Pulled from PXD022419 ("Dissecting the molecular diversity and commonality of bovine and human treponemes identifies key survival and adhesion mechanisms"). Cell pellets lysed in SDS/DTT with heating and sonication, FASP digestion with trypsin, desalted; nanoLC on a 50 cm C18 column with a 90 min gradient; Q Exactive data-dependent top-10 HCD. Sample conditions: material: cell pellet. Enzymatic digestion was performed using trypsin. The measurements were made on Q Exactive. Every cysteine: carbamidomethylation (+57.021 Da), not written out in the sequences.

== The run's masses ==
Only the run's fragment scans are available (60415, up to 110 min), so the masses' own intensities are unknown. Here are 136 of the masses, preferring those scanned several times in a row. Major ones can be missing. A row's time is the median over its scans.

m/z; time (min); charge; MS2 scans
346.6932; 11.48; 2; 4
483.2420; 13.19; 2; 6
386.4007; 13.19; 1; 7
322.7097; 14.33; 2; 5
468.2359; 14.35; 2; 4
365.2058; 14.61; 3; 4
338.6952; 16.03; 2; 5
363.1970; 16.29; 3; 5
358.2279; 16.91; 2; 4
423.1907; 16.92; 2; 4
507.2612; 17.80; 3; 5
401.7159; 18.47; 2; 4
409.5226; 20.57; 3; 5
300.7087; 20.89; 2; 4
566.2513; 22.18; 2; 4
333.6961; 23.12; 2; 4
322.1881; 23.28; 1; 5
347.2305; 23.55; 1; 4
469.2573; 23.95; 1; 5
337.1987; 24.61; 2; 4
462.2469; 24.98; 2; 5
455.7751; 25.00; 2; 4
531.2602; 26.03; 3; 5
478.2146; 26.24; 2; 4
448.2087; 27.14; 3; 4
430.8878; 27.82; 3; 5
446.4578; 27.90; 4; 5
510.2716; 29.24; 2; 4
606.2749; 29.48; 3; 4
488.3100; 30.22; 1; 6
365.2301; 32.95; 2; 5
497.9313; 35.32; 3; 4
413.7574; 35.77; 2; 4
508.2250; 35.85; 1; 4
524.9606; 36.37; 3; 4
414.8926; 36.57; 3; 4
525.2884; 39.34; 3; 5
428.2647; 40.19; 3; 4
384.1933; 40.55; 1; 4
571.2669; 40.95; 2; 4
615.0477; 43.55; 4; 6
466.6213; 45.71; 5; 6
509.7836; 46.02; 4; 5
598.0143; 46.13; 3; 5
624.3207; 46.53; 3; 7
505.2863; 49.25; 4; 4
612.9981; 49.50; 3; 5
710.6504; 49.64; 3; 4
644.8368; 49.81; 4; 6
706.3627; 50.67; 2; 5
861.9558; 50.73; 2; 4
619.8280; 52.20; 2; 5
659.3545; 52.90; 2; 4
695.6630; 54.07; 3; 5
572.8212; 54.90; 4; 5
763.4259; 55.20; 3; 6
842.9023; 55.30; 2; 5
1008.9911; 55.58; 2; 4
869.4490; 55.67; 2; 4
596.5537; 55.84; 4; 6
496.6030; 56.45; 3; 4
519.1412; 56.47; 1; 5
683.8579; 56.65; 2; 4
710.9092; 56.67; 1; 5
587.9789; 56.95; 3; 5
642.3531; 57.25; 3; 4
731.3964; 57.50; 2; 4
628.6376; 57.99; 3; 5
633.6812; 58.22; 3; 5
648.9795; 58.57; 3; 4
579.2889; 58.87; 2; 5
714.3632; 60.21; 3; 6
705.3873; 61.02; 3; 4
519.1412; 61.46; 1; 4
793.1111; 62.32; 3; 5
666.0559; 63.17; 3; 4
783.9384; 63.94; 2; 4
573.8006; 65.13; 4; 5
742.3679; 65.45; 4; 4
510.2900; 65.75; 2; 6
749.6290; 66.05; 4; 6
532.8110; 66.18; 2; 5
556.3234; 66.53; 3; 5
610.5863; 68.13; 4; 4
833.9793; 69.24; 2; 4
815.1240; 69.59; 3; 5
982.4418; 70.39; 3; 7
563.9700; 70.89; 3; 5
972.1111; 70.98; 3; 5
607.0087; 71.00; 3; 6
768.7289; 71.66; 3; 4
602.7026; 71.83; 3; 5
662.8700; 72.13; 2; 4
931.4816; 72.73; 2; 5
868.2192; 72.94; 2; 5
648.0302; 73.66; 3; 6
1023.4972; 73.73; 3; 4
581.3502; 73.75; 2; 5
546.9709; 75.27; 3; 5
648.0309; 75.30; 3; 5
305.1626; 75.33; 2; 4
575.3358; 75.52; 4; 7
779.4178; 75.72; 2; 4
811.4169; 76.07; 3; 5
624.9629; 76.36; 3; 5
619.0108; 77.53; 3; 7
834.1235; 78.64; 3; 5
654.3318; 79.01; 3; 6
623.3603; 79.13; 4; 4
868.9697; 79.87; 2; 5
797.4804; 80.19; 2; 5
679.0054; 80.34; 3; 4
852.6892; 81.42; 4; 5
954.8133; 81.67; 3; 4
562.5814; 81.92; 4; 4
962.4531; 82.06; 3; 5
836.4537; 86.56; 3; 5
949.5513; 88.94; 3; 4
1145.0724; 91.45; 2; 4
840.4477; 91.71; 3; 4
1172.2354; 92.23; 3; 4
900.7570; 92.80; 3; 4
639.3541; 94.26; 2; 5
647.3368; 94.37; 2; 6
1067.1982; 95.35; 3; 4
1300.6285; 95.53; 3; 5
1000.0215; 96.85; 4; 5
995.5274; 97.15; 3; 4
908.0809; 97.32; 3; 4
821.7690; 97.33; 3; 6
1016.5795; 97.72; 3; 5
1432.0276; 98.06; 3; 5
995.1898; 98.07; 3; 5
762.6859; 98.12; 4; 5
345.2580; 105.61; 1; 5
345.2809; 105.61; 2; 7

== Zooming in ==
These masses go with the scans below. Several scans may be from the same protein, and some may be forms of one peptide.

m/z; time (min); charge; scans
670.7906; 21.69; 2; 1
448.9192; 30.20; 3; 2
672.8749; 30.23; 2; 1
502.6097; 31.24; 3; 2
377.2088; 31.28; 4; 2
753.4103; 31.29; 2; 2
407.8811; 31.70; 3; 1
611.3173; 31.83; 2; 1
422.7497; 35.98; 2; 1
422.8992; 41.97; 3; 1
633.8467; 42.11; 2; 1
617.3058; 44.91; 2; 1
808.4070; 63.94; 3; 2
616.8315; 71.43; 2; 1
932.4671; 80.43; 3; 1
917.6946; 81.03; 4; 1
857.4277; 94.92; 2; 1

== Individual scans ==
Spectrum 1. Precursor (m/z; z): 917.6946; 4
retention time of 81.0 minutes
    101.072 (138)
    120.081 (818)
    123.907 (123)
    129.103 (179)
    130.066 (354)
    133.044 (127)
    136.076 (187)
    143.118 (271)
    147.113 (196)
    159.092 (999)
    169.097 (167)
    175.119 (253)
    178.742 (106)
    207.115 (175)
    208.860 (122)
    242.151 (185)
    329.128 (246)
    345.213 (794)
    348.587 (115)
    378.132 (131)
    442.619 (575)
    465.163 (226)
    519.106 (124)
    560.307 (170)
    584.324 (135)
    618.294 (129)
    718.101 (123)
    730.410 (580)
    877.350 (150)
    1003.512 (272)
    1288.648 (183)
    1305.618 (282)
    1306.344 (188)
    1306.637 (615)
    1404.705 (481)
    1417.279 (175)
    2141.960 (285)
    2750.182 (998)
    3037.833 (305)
Fragment assignments:
- y1, 147.113
- y3, 345.213
- y6, 560.307
- y8, 730.410
- y10, 1003.512
- b11, 1305.618
- b12, 1404.705
- y1-H2O, 129.103
- a2, 143.118
- internal PA, 169.097
- internal GLA, 242.151
- internal PAC, 329.128
- internal FDD, 378.132
- internal SFDD, 465.163
- imm F, 120.081
- imm C(cam), 133.044
- imm Y, 136.076
- imm W, 159.092
Top hit: GIIETYDREVEVWSFDDIDVDPACIGLAGSPTK - 60%

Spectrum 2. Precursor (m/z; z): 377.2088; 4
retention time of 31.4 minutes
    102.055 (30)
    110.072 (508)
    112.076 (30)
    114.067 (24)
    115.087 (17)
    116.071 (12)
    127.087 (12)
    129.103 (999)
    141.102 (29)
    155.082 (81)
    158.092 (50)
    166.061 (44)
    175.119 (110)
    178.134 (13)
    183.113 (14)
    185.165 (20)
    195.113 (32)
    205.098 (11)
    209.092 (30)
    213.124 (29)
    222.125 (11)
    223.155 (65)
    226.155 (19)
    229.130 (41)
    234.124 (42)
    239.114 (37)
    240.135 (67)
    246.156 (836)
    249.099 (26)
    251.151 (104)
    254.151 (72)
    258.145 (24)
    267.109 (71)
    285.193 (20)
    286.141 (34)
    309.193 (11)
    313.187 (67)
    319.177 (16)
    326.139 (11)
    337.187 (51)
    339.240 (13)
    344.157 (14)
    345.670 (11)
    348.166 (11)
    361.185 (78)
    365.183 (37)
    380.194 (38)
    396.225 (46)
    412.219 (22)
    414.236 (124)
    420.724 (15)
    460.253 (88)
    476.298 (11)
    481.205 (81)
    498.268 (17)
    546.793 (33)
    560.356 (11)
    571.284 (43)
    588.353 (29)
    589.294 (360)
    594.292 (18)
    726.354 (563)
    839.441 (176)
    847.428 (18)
Fragment assignments:
- y1, 175.119
- y2, 246.156
- y3, 361.185
- y4, 460.253
- y5, 589.294
- y6, 726.354
- y7, 839.441
- y9 2+, 498.268
- y10 2+, 546.793
- b3, 285.193
- b4, 414.236
- y1-NH3, 158.092
- y2-NH3, 229.130
- y3-NH3, 344.157
- y5-H2O, 571.284
- b4-H2O, 396.225
- a2, 129.103
- internal PG-CO, 127.087
- internal PG, 155.082
- internal LH-CO, 223.155
- internal HE-CO, 239.114
- internal KE-H2O, 240.135
- internal HE-H2O, 249.099
- internal LH, 251.151
- internal PGV, 254.151
- internal KE, 258.145
- internal HE, 267.109
- internal VDA, 286.141
- internal LHE, 380.194
- internal KEPG, 412.219
- internal HEVD, 481.205
- imm E, 102.055
- imm H, 110.072
Top hit: GVKEPGVLHEVDAR - 99%

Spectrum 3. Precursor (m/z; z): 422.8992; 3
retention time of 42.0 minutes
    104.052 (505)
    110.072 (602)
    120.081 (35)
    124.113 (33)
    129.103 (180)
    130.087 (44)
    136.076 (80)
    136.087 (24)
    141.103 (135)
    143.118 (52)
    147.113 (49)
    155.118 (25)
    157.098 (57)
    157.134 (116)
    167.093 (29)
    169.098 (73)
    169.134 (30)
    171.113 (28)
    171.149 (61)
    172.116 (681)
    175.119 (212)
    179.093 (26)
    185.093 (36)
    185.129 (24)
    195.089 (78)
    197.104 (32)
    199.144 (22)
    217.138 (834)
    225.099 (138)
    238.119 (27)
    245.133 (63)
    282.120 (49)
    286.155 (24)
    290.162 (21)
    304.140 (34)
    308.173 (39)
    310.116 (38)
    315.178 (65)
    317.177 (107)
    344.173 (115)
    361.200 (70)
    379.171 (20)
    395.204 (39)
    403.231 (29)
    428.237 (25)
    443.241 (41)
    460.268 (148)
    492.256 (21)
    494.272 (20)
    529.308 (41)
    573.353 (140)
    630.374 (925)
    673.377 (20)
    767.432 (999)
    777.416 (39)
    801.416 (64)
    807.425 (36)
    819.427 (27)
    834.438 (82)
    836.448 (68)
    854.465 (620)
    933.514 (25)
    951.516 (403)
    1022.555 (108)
Fragment assignments:
- y1, 175.119
- y2, 361.200
- y3, 460.268
- y4, 573.353
- y5, 630.374
- y6, 767.432
- y7, 854.465
- y8, 951.516
- y9, 1022.555
- b2, 245.133
- b8, 807.425
- y2-NH3, 344.173
- y3-NH3, 443.241
- y7-H2O, 836.448
- y8-H2O, 933.514
- a2, 217.138
- internal AP-CO, 141.103
- internal GI-CO, 143.118
- internal PS-CO, 157.098
- internal IA-CO, 157.134
- internal HG-CO, 167.093
- internal AP, 169.098
- internal GI, 171.113
- internal PS, 185.093
- internal IA, 185.129
- internal HG, 195.089
- internal SH-CO, 197.104
- internal SH, 225.099
- internal SHG, 282.120
- internal VW, 286.155
- internal HGI, 308.173
- internal PSHG, 379.171
- internal SHGI, 395.204
- internal PSHGI, 492.256
- imm M, 104.052
- imm H, 110.072
Top hit: MIAPSHGIVWR - 99%

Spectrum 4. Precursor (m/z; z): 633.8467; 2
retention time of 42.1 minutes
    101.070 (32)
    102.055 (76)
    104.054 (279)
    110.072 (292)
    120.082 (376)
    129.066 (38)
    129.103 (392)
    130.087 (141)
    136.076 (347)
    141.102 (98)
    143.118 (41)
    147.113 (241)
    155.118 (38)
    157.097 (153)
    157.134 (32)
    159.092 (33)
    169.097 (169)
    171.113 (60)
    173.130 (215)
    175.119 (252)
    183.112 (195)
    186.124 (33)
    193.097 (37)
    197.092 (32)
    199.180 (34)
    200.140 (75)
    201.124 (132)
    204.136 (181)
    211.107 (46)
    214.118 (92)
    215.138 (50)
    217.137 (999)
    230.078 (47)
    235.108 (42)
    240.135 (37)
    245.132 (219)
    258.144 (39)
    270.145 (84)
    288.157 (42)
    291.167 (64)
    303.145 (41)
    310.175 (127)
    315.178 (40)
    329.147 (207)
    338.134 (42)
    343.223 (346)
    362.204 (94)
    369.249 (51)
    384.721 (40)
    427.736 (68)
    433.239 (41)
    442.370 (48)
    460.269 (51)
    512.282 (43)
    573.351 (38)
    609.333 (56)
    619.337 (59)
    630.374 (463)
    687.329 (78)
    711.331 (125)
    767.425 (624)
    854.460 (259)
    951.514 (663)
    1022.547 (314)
Same neutral mass as scan 3, in a different charge state and at about the same time. The peaks in common include that scan's y1, y3, y4, y5, y6, y7, y8 and y9.
Fragment assignments:
- y1, 175.119
- y3, 460.269
- y4, 573.351
- y5, 630.374
- y6, 767.425
- y7, 854.460
- y7 2+, 427.736
- y8, 951.514
- y9, 1022.547
- b2, 245.132
- a2, 217.137
- internal AP-CO, 141.102
- internal GI-CO, 143.118
- internal AP, 169.097
- internal GI, 171.113
- imm M, 104.054
- imm H, 110.072
- imm W, 159.092
Top hit: MIAPSHGIVWR - 99%
Probable second peptide in the scan: VGSGFTVSVAASGK (2+, m/z 633.84): y1 147.113, b2 157.097, y2 204.136, y3 291.167, y4 362.204, y5 433.239, y7 619.337

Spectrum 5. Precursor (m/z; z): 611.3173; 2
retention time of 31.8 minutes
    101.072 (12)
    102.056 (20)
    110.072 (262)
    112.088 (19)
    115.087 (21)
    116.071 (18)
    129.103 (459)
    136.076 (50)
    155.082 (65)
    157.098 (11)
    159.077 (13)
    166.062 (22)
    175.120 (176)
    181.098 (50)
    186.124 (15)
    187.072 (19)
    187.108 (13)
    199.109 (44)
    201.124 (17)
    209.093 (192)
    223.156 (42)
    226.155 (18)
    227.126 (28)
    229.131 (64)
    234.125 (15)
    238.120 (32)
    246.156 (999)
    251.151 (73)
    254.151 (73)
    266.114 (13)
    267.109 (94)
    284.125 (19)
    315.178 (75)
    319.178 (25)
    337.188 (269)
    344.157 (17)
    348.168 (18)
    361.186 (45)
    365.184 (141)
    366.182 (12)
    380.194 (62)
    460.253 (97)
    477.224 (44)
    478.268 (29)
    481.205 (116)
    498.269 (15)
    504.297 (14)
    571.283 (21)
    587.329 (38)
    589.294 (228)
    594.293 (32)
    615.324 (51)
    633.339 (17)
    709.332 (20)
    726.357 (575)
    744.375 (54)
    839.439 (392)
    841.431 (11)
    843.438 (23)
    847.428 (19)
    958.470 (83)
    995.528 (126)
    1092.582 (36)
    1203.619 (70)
Against scan 2, the neutral mass is about 284.19 Da lighter. Shared peaks include that scan's y1, y2, y3, y4, y5, y6, y7 and y9 2+.
Fragment assignments:
- y1, 175.120
- y2, 246.156
- y3, 361.186
- y4, 460.253
- y5, 589.294
- y6, 726.357
- y7, 839.439
- y9, 995.528
- y9 2+, 498.269
- y10, 1092.582
- b3, 284.125
- b6, 633.339
- y2-NH3, 229.131
- y3-NH3, 344.157
- y5-H2O, 571.283
- y6-NH3, 709.332
- b2-H2O, 209.093
- b3-H2O, 266.114
- b4-H2O, 365.184
- b5-H2O, 478.268
- b6-H2O, 615.324
- b7-H2O, 744.375
- b8-H2O, 843.438
- b9-H2O, 958.470
- a1, 102.056
- a2, 199.109
- internal GV-CO, 129.103
- internal PG, 155.082
- internal GV, 157.098
- internal DA-CO, 159.077
- internal DA, 187.072
- internal LH-CO, 223.156
- internal LH, 251.151
- internal PGV, 254.151
- internal HE, 267.109
- internal LHE, 380.194
- internal HEVD, 481.205
- internal PGVLH, 504.297
- imm H, 110.072
- imm R-NH3, 112.088
Top hit: EPGVLHEVDAR - 99%

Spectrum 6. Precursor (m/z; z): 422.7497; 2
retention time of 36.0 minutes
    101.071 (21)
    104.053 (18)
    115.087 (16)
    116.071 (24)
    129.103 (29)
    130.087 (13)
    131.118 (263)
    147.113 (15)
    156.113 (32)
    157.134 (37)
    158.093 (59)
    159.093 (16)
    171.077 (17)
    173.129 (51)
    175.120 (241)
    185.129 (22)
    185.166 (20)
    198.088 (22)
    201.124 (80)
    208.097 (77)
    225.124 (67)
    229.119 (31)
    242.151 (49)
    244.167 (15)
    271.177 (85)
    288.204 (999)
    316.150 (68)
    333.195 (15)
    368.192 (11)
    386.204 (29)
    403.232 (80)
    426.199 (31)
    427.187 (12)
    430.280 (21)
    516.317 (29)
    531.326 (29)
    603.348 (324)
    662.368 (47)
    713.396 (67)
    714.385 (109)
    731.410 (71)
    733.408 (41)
Fragment assignments:
- y1, 175.120
- y2, 288.204
- y3, 403.232
- y4, 516.317
- y5, 603.348
- y6, 731.410
- b2, 242.151
- y1-NH3, 158.093
- y2-NH3, 271.177
- y3-NH3, 386.204
- y6-H2O, 713.396
- y6-NH3, 714.385
- b2-NH3, 225.124
- internal SL-CO, 173.129
- internal SL, 201.124
- internal LD, 229.119
- internal SLD, 316.150
- imm Q, 101.071
Top hit: LQSLDIR - 99%

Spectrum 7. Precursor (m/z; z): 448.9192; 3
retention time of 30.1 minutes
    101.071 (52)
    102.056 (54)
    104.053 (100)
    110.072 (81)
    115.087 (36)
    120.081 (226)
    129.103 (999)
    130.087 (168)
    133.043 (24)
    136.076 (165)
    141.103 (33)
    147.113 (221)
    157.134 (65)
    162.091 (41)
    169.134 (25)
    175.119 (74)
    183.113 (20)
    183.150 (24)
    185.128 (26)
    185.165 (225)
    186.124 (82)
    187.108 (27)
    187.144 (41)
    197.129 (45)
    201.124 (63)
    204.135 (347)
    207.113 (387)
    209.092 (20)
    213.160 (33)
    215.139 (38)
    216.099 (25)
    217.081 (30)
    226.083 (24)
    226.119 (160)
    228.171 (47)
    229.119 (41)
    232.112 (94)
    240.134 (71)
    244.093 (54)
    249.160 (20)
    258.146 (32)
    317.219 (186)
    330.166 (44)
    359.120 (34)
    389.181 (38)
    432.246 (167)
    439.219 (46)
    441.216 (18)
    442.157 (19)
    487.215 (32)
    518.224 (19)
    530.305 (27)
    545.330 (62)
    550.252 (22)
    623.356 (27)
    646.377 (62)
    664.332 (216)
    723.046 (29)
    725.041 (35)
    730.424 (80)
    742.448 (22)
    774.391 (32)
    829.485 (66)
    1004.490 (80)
Fragment assignments:
- y1, 147.113
- y2, 204.135
- y3, 317.219
- y4, 432.246
- y5, 545.330
- y6, 646.377
- y9, 1004.490
- b2, 213.160
- y1-H2O, 129.103
- y1-NH3, 130.087
- y2-H2O, 186.124
- y2-NH3, 187.108
- a2, 185.165
- internal DTL, 330.166
- internal NED, 359.120
- internal KNED, 487.215
- imm E, 102.056
Top hit: IVKNEDTLDLGK - 99%

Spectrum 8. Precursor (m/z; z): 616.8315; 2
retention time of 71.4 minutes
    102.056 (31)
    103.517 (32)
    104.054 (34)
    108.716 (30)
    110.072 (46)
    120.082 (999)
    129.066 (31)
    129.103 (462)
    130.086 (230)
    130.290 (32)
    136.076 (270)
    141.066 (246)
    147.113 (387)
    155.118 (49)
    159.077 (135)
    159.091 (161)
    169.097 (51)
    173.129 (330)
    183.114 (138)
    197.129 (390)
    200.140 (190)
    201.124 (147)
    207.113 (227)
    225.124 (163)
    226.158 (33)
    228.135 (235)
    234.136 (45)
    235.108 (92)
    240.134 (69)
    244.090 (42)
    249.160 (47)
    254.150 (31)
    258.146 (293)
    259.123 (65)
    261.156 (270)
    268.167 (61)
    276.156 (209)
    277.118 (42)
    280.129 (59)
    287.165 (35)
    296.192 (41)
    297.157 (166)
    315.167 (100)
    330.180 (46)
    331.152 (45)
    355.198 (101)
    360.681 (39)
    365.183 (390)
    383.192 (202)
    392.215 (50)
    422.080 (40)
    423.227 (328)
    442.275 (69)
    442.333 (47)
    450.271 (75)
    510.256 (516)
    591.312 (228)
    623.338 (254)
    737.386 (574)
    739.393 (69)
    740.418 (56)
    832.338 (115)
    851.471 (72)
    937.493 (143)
Fragment assignments:
- y1, 147.113
- y2, 276.156
- y3, 423.227
- y4, 510.256
- y5, 623.338
- y6, 737.386
- y8, 937.493
- b2, 225.124
- b4, 383.192
- y1-H2O, 129.103
- y1-NH3, 130.086
- y2-H2O, 258.146
- y6-NH3 2+, 360.681
- b2-H2O, 207.113
- b4-H2O, 365.183
- a2, 197.129
- a3, 268.167
- a4, 355.198
- internal AS-H2O, 141.066
- internal AS, 159.077
- internal SL-CO, 173.129
- internal SL-H2O, 183.114
- internal LN-CO, 200.140
- internal SL, 201.124
- internal LN, 228.135
- internal SF, 235.108
- internal FE, 277.118
- internal SLN-H2O, 297.157
- internal SLN, 315.167
- imm E, 102.056
- imm F, 120.082
Top hit: [Gln->pyro-Glu]-QLASLNLSFEK - 99%

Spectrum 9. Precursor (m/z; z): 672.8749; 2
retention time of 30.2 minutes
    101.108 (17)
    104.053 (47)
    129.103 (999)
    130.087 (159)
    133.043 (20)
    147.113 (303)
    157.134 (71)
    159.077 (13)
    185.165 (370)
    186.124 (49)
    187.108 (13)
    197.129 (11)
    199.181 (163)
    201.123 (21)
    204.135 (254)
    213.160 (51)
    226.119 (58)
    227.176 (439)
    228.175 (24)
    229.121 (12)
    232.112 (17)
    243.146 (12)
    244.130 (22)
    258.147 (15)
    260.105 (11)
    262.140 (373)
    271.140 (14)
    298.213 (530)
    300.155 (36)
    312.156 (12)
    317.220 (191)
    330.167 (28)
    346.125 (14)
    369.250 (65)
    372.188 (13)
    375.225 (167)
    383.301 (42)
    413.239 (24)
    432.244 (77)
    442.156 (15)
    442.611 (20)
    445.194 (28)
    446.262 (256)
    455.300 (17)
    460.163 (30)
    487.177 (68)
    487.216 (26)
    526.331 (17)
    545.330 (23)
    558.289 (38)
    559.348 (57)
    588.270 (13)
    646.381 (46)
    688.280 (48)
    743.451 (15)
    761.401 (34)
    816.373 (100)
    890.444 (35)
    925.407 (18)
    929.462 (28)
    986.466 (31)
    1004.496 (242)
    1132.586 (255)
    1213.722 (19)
Same neutral mass as scan 7, in a different charge state and at about the same time. The peaks in common include scan 7's b2, y1, y2, y3, y4, y5, y6 and y9.
Fragment assignments:
- y1, 147.113
- y2, 204.135
- y3, 317.220
- y4, 432.244
- y5, 545.330
- y6, 646.381
- y7, 761.401
- y8, 890.444
- y9, 1004.496
- y10, 1132.586
- b2, 213.160
- b4, 455.300
- y1-H2O, 129.103
- y1-NH3, 130.087
- y2-H2O, 186.124
- y2-NH3, 187.108
- y9-H2O, 986.466
- y10-NH3 2+, 558.289
- a2, 185.165
- internal DTL-H2O, 312.156
- internal DTL, 330.167
- internal EDT, 346.125
- internal KNE, 372.188
- internal DTLD, 445.194
- internal KNED, 487.216
- imm K, 101.108
Top hit: IVKNEDTLDLGK - 99%

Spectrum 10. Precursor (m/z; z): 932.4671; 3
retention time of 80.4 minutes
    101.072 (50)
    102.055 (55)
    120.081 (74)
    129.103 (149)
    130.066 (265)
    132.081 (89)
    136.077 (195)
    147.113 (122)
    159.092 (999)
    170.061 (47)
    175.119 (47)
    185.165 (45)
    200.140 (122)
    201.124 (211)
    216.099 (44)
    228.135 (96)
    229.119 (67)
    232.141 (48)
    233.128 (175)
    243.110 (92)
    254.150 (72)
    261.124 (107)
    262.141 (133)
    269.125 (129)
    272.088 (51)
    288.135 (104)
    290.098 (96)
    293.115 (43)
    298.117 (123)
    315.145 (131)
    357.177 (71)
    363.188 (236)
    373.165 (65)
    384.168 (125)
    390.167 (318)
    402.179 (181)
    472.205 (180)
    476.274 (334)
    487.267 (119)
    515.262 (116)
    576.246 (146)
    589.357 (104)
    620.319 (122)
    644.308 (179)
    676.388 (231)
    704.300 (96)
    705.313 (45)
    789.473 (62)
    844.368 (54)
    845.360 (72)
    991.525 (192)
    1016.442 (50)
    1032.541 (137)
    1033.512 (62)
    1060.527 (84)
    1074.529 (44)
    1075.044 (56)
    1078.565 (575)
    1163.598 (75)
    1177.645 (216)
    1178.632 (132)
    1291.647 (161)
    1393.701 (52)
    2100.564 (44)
Fragment assignments:
- y1, 147.113
- y2, 262.141
- y3, 363.188
- y4, 476.274
- y5, 589.357
- y6, 676.388
- y7, 789.473
- y9, 991.525
- y10, 1078.565
- b2, 288.135
- b3, 402.179
- b4, 515.262
- b5, 644.308
- y1-H2O, 129.103
- y9-H2O 2+, 487.267
- b3-H2O, 384.168
- b8-NH3, 1016.442
- internal NI-CO, 200.140
- internal LS, 201.124
- internal TN, 216.099
- internal NI, 228.135
- internal DL, 229.119
- internal PY-CO, 233.128
- internal PY, 261.124
- internal SSD-H2O, 272.088
- internal SSD, 290.098
- internal YE, 293.115
- internal WQ, 315.145
- internal NIE, 357.177
- internal EPY, 390.167
- internal PYEW, 576.246
- imm Q, 101.072
- imm E, 102.055
- imm Y, 136.077
- imm W, 159.092
Top hit: WTNIEPYEWQGTLVSSDLSILTDK - 99%

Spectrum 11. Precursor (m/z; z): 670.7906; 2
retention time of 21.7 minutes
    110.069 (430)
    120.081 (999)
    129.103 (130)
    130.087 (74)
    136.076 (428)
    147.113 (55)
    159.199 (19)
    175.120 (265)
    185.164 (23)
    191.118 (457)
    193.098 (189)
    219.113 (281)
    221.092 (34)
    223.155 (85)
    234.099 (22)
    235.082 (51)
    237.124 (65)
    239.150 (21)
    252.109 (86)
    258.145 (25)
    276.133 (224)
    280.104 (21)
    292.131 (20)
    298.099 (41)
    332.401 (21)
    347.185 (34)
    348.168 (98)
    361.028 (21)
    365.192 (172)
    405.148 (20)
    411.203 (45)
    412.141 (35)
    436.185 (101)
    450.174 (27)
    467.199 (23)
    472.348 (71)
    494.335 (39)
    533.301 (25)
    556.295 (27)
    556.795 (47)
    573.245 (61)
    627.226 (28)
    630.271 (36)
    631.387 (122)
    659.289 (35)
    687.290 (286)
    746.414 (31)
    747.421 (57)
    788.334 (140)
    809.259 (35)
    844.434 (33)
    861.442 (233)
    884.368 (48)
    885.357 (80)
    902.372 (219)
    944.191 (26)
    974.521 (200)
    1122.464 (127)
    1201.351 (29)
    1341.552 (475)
Fragment assignments:
- y1, 147.113
- y3, 436.185
- y4, 573.245
- y5, 630.271
- y6, 687.290
- y7, 788.334
- y8, 902.372
- y10, 1122.464
- b2, 219.113
- b3, 276.133
- y1-H2O, 129.103
- y1-NH3, 130.087
- y2-H2O, 258.145
- y8-H2O, 884.368
- y8-NH3, 885.357
- a2, 191.118
- internal GY-CO, 193.098
- internal GY, 221.092
- internal GGH, 252.109
- internal AGY, 292.131
- internal HC, 298.099
- internal GGHC, 412.141
- imm H, 110.069
- imm F, 120.081
- imm Y, 136.076
Top hit: FAGYNTGGHCEK - 99%
Probable second peptide in the scan: LNHIDDSIQKR (2+, m/z 669.86): y1 175.120, b3 365.192, y5 631.387, y6 746.414, y7 861.442, y8 974.521

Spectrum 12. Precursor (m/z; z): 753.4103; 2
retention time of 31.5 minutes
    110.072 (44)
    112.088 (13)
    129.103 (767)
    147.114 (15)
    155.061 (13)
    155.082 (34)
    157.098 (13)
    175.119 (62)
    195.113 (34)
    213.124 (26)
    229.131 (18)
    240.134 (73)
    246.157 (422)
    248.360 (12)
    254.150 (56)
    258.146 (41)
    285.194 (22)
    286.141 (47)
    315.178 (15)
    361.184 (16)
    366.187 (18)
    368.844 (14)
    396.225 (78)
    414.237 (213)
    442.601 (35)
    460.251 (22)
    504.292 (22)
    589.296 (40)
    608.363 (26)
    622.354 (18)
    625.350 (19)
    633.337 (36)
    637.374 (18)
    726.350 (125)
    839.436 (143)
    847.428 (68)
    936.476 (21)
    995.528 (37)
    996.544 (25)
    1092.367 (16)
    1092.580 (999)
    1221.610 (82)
Same neutral mass as scan 2, in a different charge state and at about the same time. Recurring here: scan 2's b4, y1, y2, y3, y4, y5, y6 and y7.
Fragment assignments:
- y1, 175.119
- y2, 246.157
- y3, 361.184
- y4, 460.251
- y5, 589.296
- y6, 726.350
- y7, 839.436
- y9, 995.528
- y10, 1092.580
- y11, 1221.610
- b2, 157.098
- b3, 285.194
- b4, 414.237
- y2-NH3, 229.131
- b4-H2O, 396.225
- a2, 129.103
- internal PG, 155.082
- internal KE-H2O, 240.134
- internal PGV, 254.150
- internal KE, 258.146
- internal VDA, 286.141
- internal PGVLH, 504.292
- internal PGVLHE, 633.337
- imm H, 110.072
- imm R-NH3, 112.088
Top hit: GVKEPGVLHEVDAR - 99%

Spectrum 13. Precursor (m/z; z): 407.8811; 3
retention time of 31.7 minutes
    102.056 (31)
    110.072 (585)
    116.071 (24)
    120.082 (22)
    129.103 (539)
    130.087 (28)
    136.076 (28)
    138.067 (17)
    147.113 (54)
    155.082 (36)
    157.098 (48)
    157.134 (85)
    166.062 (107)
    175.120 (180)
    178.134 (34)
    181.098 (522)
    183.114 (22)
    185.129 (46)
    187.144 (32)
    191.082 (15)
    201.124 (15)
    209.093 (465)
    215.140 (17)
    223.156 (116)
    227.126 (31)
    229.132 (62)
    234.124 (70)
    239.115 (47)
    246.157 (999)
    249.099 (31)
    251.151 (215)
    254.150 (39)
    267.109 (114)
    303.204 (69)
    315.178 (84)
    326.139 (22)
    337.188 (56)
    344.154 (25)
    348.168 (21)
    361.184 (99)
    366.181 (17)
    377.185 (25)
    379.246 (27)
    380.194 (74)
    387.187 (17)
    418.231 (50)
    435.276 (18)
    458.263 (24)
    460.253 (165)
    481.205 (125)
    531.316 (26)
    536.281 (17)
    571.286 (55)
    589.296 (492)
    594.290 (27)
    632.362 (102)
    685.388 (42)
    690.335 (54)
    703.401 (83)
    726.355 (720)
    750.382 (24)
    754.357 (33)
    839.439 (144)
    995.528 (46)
Same neutral mass as scan 5, at another charge and at about the same time. Recurring here: scan 5's y1, y2, y3, y4, y5, y6, y7 and y9.
Fragment assignments:
- y1, 175.120
- y2, 246.157
- y3, 361.184
- y3 2+, 181.098
- y4, 460.253
- y5, 589.296
- y6, 726.355
- y7, 839.439
- y9, 995.528
- y2-NH3, 229.132
- y3-NH3, 344.154
- y5-H2O, 571.286
- b2-H2O, 209.093
- a1, 102.056
- internal GV-CO, 129.103
- internal PG, 155.082
- internal GV, 157.098
- internal LH-CO, 223.156
- internal HE-CO, 239.115
- internal HE-H2O, 249.099
- internal LH, 251.151
- internal PGV, 254.150
- internal HE, 267.109
- internal HEV-H2O, 348.168
- internal HEV, 366.181
- internal LHE, 380.194
- internal HEVD, 481.205
- imm H, 110.072
Top hit: EPGVLHEVDAR - 99%

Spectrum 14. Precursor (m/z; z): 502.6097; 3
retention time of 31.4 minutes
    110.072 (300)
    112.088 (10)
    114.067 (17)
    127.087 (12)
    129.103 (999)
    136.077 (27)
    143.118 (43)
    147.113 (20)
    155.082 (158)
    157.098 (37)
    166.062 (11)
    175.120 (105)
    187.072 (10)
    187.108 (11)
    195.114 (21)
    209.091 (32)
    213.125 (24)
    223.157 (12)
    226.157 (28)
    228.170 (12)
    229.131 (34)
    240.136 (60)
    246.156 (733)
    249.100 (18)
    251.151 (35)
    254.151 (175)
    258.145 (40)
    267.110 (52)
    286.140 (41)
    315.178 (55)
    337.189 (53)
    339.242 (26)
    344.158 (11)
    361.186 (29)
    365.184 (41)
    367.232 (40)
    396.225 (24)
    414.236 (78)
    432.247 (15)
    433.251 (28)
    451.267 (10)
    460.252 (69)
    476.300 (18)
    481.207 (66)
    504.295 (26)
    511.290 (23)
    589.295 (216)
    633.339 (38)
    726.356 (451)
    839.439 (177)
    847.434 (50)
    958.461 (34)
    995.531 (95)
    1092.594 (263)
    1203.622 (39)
Same neutral mass as scan 2, at another charge and at about the same time. Shared peaks include that scan's b4, y1, y2, y3, y4, y5, y6 and y7.
Fragment assignments:
- y1, 175.120
- y2, 246.156
- y3, 361.186
- y4, 460.252
- y5, 589.295
- y6, 726.356
- y7, 839.439
- y9, 995.531
- y10, 1092.594
- b2, 157.098
- b4, 414.236
- b5, 511.290
- y2-NH3, 229.131
- y3-NH3, 344.158
- y11-H2O, 1203.622
- b4-H2O, 396.225
- a2, 129.103
- internal PG-CO, 127.087
- internal PG, 155.082
- internal DA, 187.072
- internal LH-CO, 223.157
- internal VK, 228.170
- internal KE-H2O, 240.136
- internal HE-H2O, 249.100
- internal LH, 251.151
- internal PGV, 254.151
- internal KE, 258.145
- internal HE, 267.110
- internal VDA, 286.140
- internal HEVD, 481.207
- internal PGVLH, 504.295
- internal PGVLHE, 633.339
- imm H, 110.072
- imm R-NH3, 112.088
Top hit: GVKEPGVLHEVDAR - 99%

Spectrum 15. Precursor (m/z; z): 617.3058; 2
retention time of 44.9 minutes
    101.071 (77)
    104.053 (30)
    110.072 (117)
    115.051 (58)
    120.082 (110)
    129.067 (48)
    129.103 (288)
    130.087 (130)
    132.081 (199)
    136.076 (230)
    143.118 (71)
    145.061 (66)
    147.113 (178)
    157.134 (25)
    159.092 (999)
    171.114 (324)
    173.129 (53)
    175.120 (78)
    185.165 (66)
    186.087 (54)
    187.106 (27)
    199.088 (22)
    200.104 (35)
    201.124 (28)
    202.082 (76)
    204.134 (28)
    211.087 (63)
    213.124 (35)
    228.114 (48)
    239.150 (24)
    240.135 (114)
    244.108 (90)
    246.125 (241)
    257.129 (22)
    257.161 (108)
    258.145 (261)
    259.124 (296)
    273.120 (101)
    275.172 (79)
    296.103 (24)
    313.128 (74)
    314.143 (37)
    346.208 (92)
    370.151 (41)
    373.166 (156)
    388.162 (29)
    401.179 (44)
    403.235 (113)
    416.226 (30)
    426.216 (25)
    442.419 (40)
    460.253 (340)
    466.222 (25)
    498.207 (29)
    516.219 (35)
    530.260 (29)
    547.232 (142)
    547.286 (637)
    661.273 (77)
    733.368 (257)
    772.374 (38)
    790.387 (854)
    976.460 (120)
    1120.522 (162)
Fragment assignments:
- y1, 147.113
- y2, 275.172
- y3, 346.208
- y4, 403.235
- y5, 460.253
- y6, 547.286
- y7, 733.368
- y8, 790.387
- y9, 976.460
- y11, 1120.522
- b2, 171.114
- b3, 258.145
- y1-H2O, 129.103
- y1-NH3, 130.087
- y2-H2O, 257.161
- y6-NH3, 530.260
- y8-H2O, 772.374
- b3-H2O, 240.135
- b4-H2O, 426.216
- a2, 143.118
- internal GG, 115.051
- internal GA, 129.067
- internal GS, 145.061
- internal GGA, 186.087
- internal AQ, 200.104
- internal SGG, 202.082
- internal WG, 244.108
- internal SGGA, 273.120
- internal GSWG, 388.162
- imm Q, 101.071
- imm W, 159.092
Top hit: IGSWGWSGGAQK - 99%

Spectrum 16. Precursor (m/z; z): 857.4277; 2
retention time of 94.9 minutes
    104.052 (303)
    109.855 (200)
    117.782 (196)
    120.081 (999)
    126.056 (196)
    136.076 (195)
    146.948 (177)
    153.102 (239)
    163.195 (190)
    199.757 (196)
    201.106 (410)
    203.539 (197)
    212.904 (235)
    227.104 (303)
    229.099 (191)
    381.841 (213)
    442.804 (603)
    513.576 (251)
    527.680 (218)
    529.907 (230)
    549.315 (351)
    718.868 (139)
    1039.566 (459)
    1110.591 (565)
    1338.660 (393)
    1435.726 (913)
Fragment assignments:
- y4, 549.315
- y8, 1039.566
- y9, 1110.591
- y12, 1435.726
- internal PM-CO, 201.106
- internal PM, 229.099
- imm M, 104.052
- imm F, 120.081
- imm Y, 136.076
Top hit: MFPPMAYVLDLFNR - 90%

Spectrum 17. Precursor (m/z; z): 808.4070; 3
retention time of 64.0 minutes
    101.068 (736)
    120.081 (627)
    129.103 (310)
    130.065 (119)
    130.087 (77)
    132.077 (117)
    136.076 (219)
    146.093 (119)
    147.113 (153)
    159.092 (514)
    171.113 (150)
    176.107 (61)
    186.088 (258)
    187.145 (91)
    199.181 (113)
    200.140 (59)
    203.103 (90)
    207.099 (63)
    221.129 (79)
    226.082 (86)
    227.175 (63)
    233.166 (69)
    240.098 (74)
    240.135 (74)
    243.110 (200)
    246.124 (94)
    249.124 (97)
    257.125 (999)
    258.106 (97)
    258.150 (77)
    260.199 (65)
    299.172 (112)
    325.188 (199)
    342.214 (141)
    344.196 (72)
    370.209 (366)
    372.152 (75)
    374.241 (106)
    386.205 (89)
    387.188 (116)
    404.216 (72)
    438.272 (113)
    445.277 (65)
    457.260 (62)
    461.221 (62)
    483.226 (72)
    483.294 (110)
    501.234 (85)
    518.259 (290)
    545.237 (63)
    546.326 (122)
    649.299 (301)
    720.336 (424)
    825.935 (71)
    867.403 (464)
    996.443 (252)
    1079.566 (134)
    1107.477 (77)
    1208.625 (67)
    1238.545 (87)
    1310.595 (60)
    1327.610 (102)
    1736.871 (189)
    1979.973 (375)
Against scan 15, this peptide measures about 1189.60 Da heavier. Recurring here: that scan's b2 and y1. Shifted by that mass: that scan's y6 to 1736.871 (y16 here), y8 to 1979.973 (y18 here).
Fragment assignments:
- y1, 147.113
- y2, 260.199
- y3, 374.241
- y4, 445.277
- y5, 546.326
- y9, 1079.566
- y10, 1208.625
- y16, 1736.871
- y18, 1979.973
- b2, 171.113
- y1-H2O, 129.103
- y1-NH3, 130.087
- b3-H2O, 240.135
- b13-NH3, 1327.610
- internal GGA, 186.088
- internal ANL, 299.172
- internal QKE, 386.205
- imm Y, 136.076
- imm W, 159.092
Top hit: IGSWGWSGGAQKEYEQLTANLK - 90%
Probable second peptide in the scan: AGQLIFTLDSTKEQYNLANQEFAMNQEK (4+, m/z 808.65): b3 257.125, b4 370.209, y3 404.216, b5 483.294, y4 518.259, y5 649.299, y6 720.336, y7 867.403, y8 996.443, y10 1238.545

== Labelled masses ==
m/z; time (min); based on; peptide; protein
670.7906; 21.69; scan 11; FAGYNTGGHCEK; FprA family A-type flavoprotein (A0AAE6IUG6)
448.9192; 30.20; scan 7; IVKNEDTLDLGK; FprA family A-type flavoprotein (A0AAE6IUG6)
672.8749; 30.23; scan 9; IVKNEDTLDLGK; FprA family A-type flavoprotein (A0AAE6IUG6)
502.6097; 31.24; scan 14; GVKEPGVLHEVDAR; etfB
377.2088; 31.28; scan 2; GVKEPGVLHEVDAR; etfB
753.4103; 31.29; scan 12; GVKEPGVLHEVDAR; etfB
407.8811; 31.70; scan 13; EPGVLHEVDAR; etfB
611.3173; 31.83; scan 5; EPGVLHEVDAR; etfB
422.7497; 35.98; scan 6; LQSLDIR; FprA family A-type flavoprotein (A0AAE6IUG6)
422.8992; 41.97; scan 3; MIAPSHGIVWR; FprA family A-type flavoprotein (A0AAE6IUG6)
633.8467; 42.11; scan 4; MIAPSHGIVWR; FprA family A-type flavoprotein (A0AAE6IUG6)
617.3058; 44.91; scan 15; IGSWGWSGGAQK; FprA family A-type flavoprotein (A0AAE6IUG6)
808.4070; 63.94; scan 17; IGSWGWSGGAQKEYEQLTANLK; FprA family A-type flavoprotein (A0AAE6IUG6)
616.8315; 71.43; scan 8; [Gln->pyro-Glu]-QLASLNLSFEK; FprA family A-type flavoprotein (A0AAE6IUG6)
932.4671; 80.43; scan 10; WTNIEPYEWQGTLVSSDLSILTDK; FprA family A-type flavoprotein (A0AAE6IUG6)
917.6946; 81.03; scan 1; GIIETYDREVEVWSFDDIDVDPACIGLAGSPTK (uncertain); etfB, if the peptide is right
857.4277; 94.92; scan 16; MFPPMAYVLDLFNR; FprA family A-type flavoprotein (A0AAE6IUG6)

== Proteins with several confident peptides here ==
- Scans 2, 5, 12, 13 and 14: 2 peptides of Electron transfer flavoprotein subunit beta (etfB, A0A0B7GYW9, Treponema phagedenis). These scans cover residues 232-245 of its 261 residues. Scan 1 may belong here too.
- Scans 3, 4, 6, 7, 8, 9, 10, 11, 15, 16 and 17: 9 peptides of FprA family A-type flavoprotein (FUT82_10555, A0AAE6IUG6, Treponema phagedenis). These scans cover residues 65-75, 126-137, 220-237, 250-261, 326-339 and 350-395 of its 410 residues.